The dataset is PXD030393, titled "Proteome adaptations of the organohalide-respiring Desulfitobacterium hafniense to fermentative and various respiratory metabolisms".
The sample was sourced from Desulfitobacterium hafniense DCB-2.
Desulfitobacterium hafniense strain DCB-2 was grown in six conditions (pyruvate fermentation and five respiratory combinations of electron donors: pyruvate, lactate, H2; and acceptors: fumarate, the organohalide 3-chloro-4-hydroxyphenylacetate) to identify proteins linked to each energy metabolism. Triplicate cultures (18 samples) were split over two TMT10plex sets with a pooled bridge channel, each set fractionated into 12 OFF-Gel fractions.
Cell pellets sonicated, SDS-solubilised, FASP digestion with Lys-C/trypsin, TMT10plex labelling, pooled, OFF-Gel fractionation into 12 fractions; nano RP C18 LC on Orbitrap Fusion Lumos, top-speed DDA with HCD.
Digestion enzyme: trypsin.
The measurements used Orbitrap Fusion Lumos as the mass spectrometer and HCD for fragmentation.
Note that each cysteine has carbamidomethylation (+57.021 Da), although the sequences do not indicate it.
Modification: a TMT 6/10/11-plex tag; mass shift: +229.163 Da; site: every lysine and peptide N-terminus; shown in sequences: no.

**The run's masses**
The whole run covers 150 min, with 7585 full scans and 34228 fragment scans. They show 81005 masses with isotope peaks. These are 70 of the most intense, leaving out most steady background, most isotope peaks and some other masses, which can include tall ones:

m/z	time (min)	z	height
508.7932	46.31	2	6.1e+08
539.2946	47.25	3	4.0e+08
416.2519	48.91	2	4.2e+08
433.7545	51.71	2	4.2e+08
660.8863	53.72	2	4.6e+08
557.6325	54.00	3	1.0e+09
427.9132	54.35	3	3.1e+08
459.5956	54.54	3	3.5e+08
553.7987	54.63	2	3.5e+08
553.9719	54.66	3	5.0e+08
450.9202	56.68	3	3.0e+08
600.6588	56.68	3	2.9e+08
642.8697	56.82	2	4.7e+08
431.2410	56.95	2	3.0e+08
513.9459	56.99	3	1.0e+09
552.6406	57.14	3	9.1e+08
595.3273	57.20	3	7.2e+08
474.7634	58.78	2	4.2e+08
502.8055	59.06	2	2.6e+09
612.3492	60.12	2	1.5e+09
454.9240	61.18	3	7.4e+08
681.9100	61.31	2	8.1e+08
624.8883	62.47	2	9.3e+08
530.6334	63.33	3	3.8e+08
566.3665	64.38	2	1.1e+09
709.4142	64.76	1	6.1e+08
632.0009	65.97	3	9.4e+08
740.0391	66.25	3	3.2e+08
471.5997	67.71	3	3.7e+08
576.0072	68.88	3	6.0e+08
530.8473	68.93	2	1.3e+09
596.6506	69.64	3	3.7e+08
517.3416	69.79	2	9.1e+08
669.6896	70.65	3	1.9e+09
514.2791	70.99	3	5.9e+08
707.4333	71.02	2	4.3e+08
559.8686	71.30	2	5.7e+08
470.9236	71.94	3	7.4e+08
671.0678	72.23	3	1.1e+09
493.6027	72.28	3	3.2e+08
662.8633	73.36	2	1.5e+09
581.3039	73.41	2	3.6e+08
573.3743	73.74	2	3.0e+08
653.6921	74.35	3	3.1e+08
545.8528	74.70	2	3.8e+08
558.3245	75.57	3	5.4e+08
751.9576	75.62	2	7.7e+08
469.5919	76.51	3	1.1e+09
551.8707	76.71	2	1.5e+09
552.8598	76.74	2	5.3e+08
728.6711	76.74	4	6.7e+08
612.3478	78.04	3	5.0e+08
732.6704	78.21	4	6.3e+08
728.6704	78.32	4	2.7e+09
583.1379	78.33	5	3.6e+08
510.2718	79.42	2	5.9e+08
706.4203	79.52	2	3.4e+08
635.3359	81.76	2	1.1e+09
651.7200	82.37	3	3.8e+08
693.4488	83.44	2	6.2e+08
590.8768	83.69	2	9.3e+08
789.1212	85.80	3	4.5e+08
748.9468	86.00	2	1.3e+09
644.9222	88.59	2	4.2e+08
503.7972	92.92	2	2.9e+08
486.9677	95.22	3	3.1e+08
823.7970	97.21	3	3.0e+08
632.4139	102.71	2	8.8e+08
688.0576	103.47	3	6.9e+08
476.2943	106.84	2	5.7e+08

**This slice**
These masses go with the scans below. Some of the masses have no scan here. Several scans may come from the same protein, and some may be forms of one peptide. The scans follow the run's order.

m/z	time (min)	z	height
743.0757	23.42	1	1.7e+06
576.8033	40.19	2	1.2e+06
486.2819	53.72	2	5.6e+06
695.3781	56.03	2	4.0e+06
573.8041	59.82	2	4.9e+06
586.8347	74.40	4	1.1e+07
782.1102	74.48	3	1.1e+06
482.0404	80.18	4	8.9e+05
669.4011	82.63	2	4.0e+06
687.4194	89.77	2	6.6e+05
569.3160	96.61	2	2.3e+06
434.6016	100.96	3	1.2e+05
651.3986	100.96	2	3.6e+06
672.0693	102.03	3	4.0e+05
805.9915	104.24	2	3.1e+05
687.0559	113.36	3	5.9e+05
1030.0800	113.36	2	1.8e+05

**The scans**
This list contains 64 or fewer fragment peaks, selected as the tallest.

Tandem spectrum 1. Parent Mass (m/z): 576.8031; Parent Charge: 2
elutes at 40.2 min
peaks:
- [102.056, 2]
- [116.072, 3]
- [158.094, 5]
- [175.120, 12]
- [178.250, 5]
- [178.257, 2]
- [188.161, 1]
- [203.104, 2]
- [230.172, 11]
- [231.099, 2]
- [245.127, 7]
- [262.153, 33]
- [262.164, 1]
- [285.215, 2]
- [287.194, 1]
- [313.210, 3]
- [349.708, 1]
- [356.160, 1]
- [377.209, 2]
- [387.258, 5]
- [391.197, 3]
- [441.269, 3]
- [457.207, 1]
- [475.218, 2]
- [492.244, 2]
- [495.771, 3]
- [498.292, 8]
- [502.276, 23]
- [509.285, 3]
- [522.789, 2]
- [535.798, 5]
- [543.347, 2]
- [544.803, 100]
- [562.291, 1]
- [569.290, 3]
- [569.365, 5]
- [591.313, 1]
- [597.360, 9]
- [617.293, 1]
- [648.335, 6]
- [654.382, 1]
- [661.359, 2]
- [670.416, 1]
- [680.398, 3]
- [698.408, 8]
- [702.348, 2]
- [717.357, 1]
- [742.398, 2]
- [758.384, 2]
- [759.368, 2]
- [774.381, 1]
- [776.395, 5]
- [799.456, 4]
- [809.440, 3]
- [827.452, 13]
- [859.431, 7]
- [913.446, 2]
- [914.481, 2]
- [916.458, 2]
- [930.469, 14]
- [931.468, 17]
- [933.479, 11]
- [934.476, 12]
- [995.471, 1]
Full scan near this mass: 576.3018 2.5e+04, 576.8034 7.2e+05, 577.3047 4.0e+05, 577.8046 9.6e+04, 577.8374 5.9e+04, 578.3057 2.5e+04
Candidate: M(+15.99)QGVTESR (99%)
Ions assigned:
imm(E) 102.056
y1-NH3 158.094
y1 175.120
cleaved tag 230.172
y2-NH3 245.127
y2 262.153
b1 377.209
y3 391.197
b2-CH4SO 441.269
y4-NH3 475.218
y4 492.244
b3-CH4SO 498.292
parent-CH4SO++ 544.803
b3 562.291
y5 591.313
b4-CH4SO 597.360
y6 648.335
b4 661.359
b5-CH4SO 698.408
y7-H2O 758.384
y7-NH3 759.368
y7 776.395
b6-CH4SO 827.452
b7-CH4SO 914.481

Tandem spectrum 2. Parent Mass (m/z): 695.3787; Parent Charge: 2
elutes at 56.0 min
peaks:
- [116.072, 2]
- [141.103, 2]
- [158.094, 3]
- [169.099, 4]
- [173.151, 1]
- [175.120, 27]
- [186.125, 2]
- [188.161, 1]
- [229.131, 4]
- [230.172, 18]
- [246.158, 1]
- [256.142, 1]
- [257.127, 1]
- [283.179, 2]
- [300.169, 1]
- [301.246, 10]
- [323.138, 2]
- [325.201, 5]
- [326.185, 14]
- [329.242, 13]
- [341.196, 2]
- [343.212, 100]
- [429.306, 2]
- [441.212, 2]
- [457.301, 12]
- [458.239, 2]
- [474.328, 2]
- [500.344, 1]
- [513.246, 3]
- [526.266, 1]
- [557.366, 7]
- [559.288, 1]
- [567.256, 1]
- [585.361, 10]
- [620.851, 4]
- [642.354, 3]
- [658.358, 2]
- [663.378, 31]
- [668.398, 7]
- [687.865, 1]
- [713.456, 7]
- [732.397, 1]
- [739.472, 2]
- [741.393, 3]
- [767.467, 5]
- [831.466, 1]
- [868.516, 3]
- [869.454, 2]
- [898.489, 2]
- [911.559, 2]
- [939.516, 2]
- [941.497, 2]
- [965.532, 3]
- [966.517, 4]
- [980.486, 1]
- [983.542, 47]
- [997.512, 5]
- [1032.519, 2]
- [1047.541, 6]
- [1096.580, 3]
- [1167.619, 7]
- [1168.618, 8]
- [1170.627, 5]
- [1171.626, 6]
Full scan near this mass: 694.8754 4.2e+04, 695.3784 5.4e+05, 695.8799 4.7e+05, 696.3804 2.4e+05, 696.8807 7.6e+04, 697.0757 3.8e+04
Candidate: VQQM(+15.99)VTDPAR (99%)
Ions assigned:
internal PA-CO 141.103
y1-NH3 158.094
internal PA 169.099
y1 175.120
y2-NH3 229.131
cleaved tag 230.172
y2 246.158
internal QQ 257.127
a1 301.246
y3-H2O 325.201
y3-NH3 326.185
b1 329.242
y3 343.212
a2 429.306
y4-NH3 441.212
b2 457.301
y4 458.239
a3 557.366
y5 559.288
b3 585.361
y6 658.358
parent-CH4SO++ 663.378
b4-CH4SO 668.398
b4 732.397
y7-CH4SO 741.393
b5-CH4SO 767.467
b5 831.466
b6-CH4SO 868.516
y8-CH4SO 869.454
b7-CH4SO 983.542
y9-CH4SO 997.512
b7 1047.541

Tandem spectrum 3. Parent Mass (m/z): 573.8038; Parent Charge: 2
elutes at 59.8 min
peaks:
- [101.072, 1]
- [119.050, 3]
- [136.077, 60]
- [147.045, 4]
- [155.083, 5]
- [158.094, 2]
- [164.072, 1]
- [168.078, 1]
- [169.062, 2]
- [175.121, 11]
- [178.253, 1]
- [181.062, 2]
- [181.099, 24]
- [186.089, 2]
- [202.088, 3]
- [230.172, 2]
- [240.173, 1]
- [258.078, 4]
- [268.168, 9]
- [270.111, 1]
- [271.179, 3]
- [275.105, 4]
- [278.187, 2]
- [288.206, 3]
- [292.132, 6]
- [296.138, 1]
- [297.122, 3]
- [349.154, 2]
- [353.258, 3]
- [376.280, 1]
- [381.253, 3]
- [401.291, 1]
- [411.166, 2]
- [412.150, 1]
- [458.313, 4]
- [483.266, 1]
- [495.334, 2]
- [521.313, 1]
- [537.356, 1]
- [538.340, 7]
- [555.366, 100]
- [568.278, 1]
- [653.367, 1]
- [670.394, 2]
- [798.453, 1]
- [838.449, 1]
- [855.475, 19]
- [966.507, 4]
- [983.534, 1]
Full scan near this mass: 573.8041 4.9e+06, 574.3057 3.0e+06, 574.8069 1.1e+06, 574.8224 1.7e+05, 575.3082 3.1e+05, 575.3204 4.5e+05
Candidate: none found

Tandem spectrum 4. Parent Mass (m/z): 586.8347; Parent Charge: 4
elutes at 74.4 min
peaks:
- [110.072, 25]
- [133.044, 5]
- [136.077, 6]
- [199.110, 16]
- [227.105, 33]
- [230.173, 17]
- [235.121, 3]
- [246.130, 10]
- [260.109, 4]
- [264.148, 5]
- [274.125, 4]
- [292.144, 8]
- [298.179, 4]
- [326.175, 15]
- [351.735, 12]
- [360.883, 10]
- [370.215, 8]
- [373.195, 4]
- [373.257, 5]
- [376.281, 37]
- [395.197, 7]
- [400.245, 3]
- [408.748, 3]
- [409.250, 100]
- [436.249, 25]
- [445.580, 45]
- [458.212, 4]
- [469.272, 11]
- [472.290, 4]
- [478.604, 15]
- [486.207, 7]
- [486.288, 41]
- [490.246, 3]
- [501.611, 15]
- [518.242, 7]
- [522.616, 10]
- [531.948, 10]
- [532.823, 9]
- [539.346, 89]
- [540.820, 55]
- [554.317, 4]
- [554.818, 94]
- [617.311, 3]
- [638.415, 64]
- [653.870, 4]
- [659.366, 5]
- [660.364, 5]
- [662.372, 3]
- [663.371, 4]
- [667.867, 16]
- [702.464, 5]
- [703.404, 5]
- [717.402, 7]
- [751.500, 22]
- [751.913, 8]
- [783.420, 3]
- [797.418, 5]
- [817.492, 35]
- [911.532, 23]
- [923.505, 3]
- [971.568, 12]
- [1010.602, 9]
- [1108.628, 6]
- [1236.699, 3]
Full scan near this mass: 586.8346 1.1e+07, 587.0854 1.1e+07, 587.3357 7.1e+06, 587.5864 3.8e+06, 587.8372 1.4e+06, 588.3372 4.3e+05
Candidate: KDDPGHPEVCIVYK (99%)
Ions assigned:
imm(H) 110.072
imm(C(cam)) 133.044
imm(Y) 136.077
internal PE-CO 199.110
internal PE 227.105
cleaved tag 230.173
internal HP 235.121
internal CI-CO 246.130
internal VC 260.109
internal CI 274.125
internal PGH 292.144
internal PEV 326.175
b2++ 351.735
b6+++ 370.215
internal VCI 373.195
y1 376.281
b3-H2O++ 400.245
b3++ 409.250
b8+++ 445.580
b9+++ 478.604
internal PEVC 486.207
b5++ 486.288
internal PGHPE 518.242
b10+++ 531.948
y2 539.346
b6++ 554.818
internal PGHPEV 617.311
y3 638.415
b8++ 667.867
b2 702.464
b9++ 717.402
y4 751.500
b10++ 797.418
b3 817.492
y5 911.532
b5 971.568
y6 1010.602
b6 1108.628
y8 1236.699

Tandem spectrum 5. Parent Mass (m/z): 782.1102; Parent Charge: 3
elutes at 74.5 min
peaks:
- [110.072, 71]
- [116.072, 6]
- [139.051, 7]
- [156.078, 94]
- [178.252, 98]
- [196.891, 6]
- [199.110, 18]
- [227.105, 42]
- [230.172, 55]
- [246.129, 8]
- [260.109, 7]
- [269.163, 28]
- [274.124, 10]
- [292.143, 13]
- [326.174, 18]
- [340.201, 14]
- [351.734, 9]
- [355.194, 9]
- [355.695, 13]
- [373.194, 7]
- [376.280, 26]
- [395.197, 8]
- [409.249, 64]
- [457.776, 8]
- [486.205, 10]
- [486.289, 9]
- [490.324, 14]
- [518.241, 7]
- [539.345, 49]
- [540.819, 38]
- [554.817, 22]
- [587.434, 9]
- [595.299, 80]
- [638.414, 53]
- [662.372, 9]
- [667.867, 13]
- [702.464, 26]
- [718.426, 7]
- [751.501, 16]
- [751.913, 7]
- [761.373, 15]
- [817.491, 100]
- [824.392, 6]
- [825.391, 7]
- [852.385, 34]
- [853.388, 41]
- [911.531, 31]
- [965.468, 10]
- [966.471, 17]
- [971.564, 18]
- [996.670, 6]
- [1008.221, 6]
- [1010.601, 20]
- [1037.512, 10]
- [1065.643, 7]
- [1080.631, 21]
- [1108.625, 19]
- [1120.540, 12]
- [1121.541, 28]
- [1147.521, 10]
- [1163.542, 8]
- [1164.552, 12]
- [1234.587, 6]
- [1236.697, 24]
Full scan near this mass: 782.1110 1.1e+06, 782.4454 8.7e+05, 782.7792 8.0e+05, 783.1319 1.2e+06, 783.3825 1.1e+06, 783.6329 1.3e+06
Same neutral mass as scan 4, in a different charge state and at about the same time. Shared peaks include that scan's b8++, y1, y2, y3, y4, y5, y6 and y8.
Candidate: KDDPGHPEVCIVYK (99%)
Ions assigned:
imm(H) 110.072
cleaved tag 230.172
internal PGH 292.143
internal PEV 326.174
b2++ 351.734
internal VCI 373.194
y1 376.280
b3++ 409.249
b4++ 457.776
internal PEVC 486.205
b5++ 486.289
internal PGHPE 518.241
y2 539.345
b6++ 554.817
b1 587.434
y3 638.414
b8++ 667.867
b2 702.464
y4 751.501
b3 817.491
y5 911.531
b5 971.564
y6 1010.601
a6 1080.631
b6 1108.625
y8 1236.697

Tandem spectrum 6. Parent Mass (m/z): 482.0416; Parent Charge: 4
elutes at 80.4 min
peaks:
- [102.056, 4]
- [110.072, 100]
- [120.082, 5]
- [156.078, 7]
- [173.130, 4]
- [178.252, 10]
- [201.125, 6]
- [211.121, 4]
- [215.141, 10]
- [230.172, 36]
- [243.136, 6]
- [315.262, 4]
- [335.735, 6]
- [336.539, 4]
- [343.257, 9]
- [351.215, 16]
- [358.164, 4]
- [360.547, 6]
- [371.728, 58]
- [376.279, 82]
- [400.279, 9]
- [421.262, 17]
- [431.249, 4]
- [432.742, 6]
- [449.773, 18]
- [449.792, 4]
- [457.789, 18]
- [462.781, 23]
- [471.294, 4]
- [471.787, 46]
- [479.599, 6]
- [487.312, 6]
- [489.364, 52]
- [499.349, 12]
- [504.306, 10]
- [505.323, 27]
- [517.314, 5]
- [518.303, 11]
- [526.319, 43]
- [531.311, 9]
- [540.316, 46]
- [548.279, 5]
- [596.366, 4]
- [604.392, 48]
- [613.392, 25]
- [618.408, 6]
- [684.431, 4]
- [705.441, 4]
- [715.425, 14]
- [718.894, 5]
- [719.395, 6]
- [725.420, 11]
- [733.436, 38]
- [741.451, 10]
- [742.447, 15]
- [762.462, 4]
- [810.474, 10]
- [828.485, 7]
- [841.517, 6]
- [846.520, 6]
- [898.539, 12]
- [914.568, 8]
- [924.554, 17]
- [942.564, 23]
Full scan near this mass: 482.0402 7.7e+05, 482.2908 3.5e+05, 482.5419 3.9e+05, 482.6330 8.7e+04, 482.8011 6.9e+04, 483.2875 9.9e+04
Candidate: LRQDVTHLEDLK (99%)
Ions assigned:
imm(E) 102.056
imm(H) 110.072
internal VT-CO 173.130
internal VT 201.125
internal LE-CO 215.141
cleaved tag 230.172
internal LE 243.136
a1 315.262
b1 343.257
internal LED 358.164
b7+++ 360.547
b4++ 371.728
y1 376.279
b5++ 421.262
b6-H2O++ 462.781
b6++ 471.787
b10+++ 479.599
y2 489.364
b7-H2O++ 531.311
b7++ 540.316
y3 604.392
y4-H2O 715.425
b10++ 718.894
b10++ isotope 719.395
b4-NH3 725.420
y4 733.436
b4 742.447
b5 841.517
y5 846.520
a6 914.568
b6-H2O 924.554
b6 942.564

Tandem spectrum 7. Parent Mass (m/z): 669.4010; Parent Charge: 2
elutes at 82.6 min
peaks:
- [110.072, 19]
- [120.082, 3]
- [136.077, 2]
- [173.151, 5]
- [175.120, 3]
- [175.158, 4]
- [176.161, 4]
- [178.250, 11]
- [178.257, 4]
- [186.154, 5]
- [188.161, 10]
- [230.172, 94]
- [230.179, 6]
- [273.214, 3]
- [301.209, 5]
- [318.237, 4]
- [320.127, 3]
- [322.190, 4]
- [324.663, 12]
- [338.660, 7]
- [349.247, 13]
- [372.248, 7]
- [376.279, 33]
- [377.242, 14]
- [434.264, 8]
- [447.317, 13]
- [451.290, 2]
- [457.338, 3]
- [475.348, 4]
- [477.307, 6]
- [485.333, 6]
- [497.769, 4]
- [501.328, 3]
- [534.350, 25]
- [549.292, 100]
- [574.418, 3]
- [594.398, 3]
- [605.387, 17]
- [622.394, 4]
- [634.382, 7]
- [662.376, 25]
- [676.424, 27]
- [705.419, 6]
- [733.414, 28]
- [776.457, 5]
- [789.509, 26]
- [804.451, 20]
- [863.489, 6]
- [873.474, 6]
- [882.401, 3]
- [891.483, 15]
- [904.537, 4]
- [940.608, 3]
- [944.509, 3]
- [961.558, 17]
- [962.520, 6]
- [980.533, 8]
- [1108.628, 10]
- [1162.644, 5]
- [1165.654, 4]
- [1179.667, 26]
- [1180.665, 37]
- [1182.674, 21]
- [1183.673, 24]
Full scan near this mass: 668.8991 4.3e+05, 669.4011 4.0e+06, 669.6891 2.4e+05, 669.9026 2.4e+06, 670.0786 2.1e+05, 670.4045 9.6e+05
Candidate: FGDIAASAK (99%)
Ions assigned:
imm(F) 120.082
cleaved tag 230.172
a1 349.247
y1 376.279
b1 377.242
b2 434.264
y2 447.317
y3 534.350
b3 549.292
y4 605.387
a4 634.382
b4 662.376
y5 676.424
a5 705.419
b5 733.414
a6 776.457
y6 789.509
b6 804.451
a7 863.489
b7-H2O 873.474
b7 891.483
y7 904.537
b8-H2O 944.509
y8 961.558
b8 962.520

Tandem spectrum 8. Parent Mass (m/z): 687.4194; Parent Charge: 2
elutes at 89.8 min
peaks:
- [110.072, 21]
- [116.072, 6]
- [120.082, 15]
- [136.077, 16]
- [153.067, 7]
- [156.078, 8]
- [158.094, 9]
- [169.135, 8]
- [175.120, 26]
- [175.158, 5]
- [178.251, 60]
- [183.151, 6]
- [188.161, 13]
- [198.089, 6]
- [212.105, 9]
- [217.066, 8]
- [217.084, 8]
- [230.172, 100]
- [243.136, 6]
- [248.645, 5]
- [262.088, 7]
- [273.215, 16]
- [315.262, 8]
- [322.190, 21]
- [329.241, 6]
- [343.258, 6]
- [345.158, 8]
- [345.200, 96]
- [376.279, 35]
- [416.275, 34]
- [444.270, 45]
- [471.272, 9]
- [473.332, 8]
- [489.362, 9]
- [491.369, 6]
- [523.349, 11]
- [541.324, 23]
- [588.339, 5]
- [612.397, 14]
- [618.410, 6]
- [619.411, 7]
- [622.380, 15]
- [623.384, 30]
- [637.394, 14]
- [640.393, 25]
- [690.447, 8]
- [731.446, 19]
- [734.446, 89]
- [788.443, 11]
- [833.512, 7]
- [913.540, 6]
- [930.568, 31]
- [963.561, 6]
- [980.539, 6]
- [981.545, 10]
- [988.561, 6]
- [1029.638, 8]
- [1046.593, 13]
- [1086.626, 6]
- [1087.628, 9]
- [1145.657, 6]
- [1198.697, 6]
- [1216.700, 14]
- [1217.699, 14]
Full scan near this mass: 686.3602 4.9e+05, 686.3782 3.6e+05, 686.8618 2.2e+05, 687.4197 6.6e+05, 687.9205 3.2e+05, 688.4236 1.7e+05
Candidate: DVPVPNFK (99%)
Ions assigned:
imm(F) 120.082
internal PN 212.105
cleaved tag 230.172
b1 345.200
y1 376.279
a2 416.275
b2 444.270
y2 523.349
b3 541.324
a4 612.397
b4-H2O 622.380
y3 637.394
b4 640.393
y4 734.446
y5 833.512
y6-NH3 913.540
y6 930.568
y7 1029.638

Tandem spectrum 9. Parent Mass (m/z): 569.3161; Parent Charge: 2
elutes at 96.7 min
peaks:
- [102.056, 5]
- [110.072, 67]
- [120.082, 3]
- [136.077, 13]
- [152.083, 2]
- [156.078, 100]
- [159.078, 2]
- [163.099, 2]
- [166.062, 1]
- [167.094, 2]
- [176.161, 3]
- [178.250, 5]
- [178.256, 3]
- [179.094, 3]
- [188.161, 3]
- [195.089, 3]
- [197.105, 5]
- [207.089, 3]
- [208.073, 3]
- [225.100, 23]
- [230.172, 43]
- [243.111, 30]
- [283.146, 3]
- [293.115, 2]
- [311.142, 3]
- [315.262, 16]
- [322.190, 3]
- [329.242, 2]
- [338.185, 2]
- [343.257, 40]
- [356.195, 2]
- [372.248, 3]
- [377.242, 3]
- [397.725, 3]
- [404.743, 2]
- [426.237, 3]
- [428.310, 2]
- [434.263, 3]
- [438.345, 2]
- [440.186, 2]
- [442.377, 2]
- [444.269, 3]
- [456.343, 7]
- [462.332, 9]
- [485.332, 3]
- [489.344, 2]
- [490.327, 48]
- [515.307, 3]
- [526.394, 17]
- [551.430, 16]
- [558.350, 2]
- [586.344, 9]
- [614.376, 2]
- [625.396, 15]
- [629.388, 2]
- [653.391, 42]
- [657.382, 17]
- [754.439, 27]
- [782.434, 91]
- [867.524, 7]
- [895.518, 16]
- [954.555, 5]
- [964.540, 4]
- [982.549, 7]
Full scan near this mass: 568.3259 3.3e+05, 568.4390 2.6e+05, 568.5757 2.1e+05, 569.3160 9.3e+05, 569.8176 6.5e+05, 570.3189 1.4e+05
Candidate: LFYELSH (98%)
Ions assigned:
imm(E) 102.056
imm(H) 110.072
imm(F) 120.082
imm(Y) 136.077
y1 156.078
y2-H2O 225.100
cleaved tag 230.172
y2 243.111
internal FY-CO 283.146
internal YE 293.115
internal FY 311.142
a1 315.262
y3-H2O 338.185
b1 343.257
y3 356.195
internal FYE 440.186
a2 462.332
b2 490.327
a3 625.396
b3 653.391
a4 754.439
b4 782.434
a5 867.524
b5 895.518
a6 954.555
b6-H2O 964.540
b6 982.549

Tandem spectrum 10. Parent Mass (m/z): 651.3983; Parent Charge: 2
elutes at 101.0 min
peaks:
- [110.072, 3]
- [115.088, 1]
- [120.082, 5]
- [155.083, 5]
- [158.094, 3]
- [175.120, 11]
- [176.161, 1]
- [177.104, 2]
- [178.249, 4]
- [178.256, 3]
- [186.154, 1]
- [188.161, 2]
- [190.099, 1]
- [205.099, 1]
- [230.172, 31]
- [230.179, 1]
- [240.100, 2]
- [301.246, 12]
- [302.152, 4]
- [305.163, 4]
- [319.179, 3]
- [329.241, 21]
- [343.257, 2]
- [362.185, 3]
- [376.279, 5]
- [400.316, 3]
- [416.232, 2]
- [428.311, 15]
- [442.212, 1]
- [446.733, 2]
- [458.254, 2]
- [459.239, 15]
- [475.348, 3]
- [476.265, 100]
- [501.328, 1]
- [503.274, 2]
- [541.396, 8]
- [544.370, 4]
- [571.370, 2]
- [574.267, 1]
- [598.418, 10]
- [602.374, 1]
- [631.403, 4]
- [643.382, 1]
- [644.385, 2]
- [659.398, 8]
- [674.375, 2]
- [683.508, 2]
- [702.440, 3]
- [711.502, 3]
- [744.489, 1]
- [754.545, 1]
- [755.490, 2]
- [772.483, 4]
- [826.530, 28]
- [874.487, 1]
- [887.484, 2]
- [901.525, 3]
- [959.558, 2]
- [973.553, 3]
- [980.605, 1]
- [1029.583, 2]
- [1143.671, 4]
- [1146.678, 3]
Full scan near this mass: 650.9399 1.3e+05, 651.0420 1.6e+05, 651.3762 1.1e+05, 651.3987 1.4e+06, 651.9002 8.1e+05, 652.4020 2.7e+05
Candidate: VVLGLDPGFR (99%)
Ions assigned:
imm(F) 120.082
internal PG 155.083
y1-NH3 158.094
y1 175.120
internal GF-CO 177.104
internal GF 205.099
cleaved tag 230.172
a1 301.246
internal PGF 302.152
y2-NH3 305.163
b1 329.241
y3-NH3 362.185
a2 400.316
b2 428.311
y4-H2O 458.254
y4-NH3 459.239
y4 476.265
b3 541.396
y5-NH3 574.267
b4 598.418
a5 683.508
b5 711.502
b6 826.530
y8 874.487
y9 973.553
b8 980.605

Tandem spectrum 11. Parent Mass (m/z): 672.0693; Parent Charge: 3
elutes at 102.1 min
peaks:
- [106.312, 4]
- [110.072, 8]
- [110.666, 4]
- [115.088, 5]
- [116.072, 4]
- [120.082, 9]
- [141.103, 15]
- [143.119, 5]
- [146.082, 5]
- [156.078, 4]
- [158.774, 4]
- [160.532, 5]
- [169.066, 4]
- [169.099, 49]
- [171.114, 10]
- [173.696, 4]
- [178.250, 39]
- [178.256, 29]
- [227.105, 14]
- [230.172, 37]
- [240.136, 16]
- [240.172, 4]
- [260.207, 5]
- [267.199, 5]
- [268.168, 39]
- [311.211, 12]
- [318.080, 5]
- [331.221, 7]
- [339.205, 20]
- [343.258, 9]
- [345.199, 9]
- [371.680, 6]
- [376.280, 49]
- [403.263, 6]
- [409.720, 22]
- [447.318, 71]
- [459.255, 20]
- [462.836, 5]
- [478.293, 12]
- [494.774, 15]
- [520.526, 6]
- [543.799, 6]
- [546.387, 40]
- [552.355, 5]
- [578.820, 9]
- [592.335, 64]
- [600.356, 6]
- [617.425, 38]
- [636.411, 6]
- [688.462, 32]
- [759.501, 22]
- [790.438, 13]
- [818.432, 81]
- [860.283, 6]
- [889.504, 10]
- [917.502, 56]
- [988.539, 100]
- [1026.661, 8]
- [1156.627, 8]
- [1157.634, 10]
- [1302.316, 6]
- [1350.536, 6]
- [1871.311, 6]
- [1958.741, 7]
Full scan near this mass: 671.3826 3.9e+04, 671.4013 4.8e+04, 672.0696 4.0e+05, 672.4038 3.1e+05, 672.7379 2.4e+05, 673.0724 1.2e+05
Candidate: TFNPEVAPAVAAAVAK (99%)
Ions assigned:
imm(F) 120.082
internal AP-CO 141.103
internal VA-CO 143.119
internal AP 169.099
internal VA 171.114
internal PE 227.105
cleaved tag 230.172
internal APA 240.136
internal VAP 268.168
b1 331.221
internal VAPA 339.205
y1 376.280
y2 447.318
b2 478.293
y3 546.387
b3 592.335
y4 617.425
y5 688.462
y6 759.501
a5 790.438
b5 818.432
a6 889.504
b6 917.502
b7 988.539
y9 1026.661
b9 1156.627
b9 isotope 1157.634

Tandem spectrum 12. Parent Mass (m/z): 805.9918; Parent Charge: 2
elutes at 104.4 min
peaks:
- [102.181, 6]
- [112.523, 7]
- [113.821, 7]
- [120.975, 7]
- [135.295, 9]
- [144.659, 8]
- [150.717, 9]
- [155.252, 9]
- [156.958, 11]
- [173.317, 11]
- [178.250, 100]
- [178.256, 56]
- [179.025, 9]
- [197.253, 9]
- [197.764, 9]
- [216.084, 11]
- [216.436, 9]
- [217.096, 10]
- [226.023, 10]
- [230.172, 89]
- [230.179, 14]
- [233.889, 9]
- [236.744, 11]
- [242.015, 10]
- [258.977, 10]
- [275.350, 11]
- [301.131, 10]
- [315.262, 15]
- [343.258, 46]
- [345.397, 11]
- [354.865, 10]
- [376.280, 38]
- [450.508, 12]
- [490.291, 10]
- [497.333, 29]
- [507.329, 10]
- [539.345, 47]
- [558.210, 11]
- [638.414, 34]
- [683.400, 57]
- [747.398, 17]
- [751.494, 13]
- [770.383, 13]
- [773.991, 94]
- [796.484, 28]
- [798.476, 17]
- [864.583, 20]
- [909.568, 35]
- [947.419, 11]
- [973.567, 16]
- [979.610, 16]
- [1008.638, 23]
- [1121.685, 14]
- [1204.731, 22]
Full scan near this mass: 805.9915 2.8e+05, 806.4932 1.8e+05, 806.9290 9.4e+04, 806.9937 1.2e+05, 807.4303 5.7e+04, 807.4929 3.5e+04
Candidate: LM(+15.99)AADILVYK (99%)
Ions assigned:
cleaved tag 230.172
a1 315.262
b1 343.258
y1 376.280
b2 490.291
b3-CH4SO 497.333
y2 539.345
y3 638.414
b5-CH4SO 683.400
b5 747.398
y4 751.494
parent-CH4SO++ 773.991
b6-CH4SO 796.484
y5 864.583
b7-CH4SO 909.568
b7 973.567
y6 979.610
b8-CH4SO 1008.638
y8 1121.685
y9-CH4SO 1204.731

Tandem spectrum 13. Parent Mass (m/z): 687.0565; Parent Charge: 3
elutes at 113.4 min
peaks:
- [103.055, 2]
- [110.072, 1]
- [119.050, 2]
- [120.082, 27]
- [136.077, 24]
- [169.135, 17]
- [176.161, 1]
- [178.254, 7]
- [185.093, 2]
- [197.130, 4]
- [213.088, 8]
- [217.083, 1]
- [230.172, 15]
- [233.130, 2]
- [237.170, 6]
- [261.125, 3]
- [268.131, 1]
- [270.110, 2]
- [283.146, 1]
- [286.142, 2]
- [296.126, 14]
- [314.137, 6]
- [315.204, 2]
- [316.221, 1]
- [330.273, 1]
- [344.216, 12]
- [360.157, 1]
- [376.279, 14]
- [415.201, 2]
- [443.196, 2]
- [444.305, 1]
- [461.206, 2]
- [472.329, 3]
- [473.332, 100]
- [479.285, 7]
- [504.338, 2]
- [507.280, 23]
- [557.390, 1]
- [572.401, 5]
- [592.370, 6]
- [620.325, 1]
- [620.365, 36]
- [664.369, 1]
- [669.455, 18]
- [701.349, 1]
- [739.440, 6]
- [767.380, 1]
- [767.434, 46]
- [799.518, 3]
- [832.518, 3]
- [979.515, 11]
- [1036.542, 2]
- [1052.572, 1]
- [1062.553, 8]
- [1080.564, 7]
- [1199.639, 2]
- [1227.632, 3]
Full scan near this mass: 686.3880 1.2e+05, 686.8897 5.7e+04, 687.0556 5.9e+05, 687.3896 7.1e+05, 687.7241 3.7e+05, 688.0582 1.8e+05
Candidate: NYIFPDTFYPVPK (99%)
Ions assigned:
imm(F) 120.082
imm(Y) 136.077
internal PV-CO 169.135
internal PD-CO 185.093
internal PV 197.130
internal PD 213.088
internal DT 217.083
cleaved tag 230.172
internal YP-CO 233.130
y2++ 237.170
internal YP 261.125
internal PDT-H2O 296.126
internal PDT 314.137
a1 316.221
b1 344.216
internal FPD 360.157
y1 376.279
internal FPDT 461.206
y2 473.332
a2 479.285
b2 507.280
y3 572.401
a3 592.370
b3 620.365
y4 669.455
a4 739.440
b4 767.434
y5 832.518
b6 979.515
a7 1052.572
b7-H2O 1062.553
b7 1080.564
a8 1199.639
b8 1227.632

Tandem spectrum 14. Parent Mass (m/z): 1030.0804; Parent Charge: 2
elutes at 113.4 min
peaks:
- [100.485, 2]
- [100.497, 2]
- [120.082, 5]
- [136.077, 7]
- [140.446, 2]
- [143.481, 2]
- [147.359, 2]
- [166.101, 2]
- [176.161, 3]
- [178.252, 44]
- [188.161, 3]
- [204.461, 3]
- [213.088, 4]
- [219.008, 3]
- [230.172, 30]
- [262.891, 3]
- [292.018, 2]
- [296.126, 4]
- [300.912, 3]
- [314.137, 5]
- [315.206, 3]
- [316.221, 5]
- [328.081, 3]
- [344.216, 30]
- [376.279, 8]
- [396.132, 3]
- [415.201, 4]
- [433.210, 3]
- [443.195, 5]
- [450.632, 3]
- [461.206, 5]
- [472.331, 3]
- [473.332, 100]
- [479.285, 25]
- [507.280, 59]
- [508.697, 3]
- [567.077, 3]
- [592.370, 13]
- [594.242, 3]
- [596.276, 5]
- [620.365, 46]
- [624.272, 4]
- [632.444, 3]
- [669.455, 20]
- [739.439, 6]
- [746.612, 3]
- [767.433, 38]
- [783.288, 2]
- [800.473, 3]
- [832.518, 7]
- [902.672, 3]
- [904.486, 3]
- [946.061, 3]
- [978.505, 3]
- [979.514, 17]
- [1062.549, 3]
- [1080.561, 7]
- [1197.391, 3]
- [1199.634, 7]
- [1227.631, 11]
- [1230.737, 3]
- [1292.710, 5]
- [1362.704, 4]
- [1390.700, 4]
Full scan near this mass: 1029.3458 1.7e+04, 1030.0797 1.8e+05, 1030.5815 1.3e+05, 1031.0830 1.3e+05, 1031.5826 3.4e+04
Same neutral mass as scan 13, at another charge and at about the same time. The peaks in common include scan 13's b4, b6, b7, b8, y1, y2, y4 and y5.
Candidate: NYIFPDTFYPVPK (99%)
Ions assigned:
imm(F) 120.082
imm(Y) 136.077
internal PD 213.088
cleaved tag 230.172
internal PDT-H2O 296.126
internal PDT 314.137
a1 316.221
b1 344.216
y1 376.279
internal FPDT 461.206
y2 473.332
a2 479.285
b2 507.280
a3 592.370
b3 620.365
internal PDTFY 624.272
y4 669.455
a4 739.439
b4 767.433
y5 832.518
b6 979.514
b7-H2O 1062.549
b7 1080.561
a8 1199.634
b8 1227.631
y9 1292.710
a9 1362.704
b9 1390.700

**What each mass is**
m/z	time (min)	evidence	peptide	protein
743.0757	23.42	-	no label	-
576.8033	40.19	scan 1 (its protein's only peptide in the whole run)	M(+15.99)QGVTESR	Bcr/CflA family efflux transporter (B8FSV1) (rests on one peptide)
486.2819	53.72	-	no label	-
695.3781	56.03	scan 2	VQQM(+15.99)VTDPAR	Tryptophan--tRNA ligase (B8FPL2)
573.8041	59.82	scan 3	no label	-
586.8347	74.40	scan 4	KDDPGHPEVCIVYK	Tryptophan--tRNA ligase (B8FPL2)
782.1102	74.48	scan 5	KDDPGHPEVCIVYK	Tryptophan--tRNA ligase (B8FPL2)
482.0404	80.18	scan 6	LRQDVTHLEDLK	RNA binding S1 domain protein (B8G2C6)
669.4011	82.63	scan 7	FGDIAASAK	RNA binding S1 domain protein (B8G2C6)
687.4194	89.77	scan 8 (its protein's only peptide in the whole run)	DVPVPNFK	DUF3800 domain-containing protein (B8FRC6) (rests on one peptide)
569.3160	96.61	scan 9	LFYELSH	Transcriptional regulator, Crp/Fnr family (B8FVW5)
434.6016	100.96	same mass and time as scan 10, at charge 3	VVLGLDPGFR	RNA binding S1 domain protein (B8G2C6)
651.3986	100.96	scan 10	VVLGLDPGFR	RNA binding S1 domain protein (B8G2C6)
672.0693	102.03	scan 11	TFNPEVAPAVAAAVAK	Malate dehydrogenase (Oxaloacetate-decarboxylating) (NADP(+)) (B8G047)
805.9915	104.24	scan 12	LM(+15.99)AADILVYK	Tryptophan--tRNA ligase (B8FPL2)
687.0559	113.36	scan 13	NYIFPDTFYPVPK	Transcriptional regulator, Crp/Fnr family (B8FVW5)
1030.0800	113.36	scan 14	NYIFPDTFYPVPK	Transcriptional regulator, Crp/Fnr family (B8FVW5)

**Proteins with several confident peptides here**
- Scans 2, 4, 5 and 12: 3 peptides of Tryptophan--tRNA ligase (Dhaf_3426, B8FPL2). These scans cover residues 135-144, 218-227 and 230-243 of its 326 residues.
- Scans 6, 7 and 10: 3 peptides of RNA binding S1 domain protein (Dhaf_1388, B8G2C6). These scans cover residues 185-193, 313-322 and 629-640 of its 721 residues.
- Scans 9, 13 and 14: 2 peptides of Transcriptional regulator, Crp/Fnr family (Dhaf_0687, B8FVW5). These scans cover residues 7-19 and 152-158 of its 228 residues.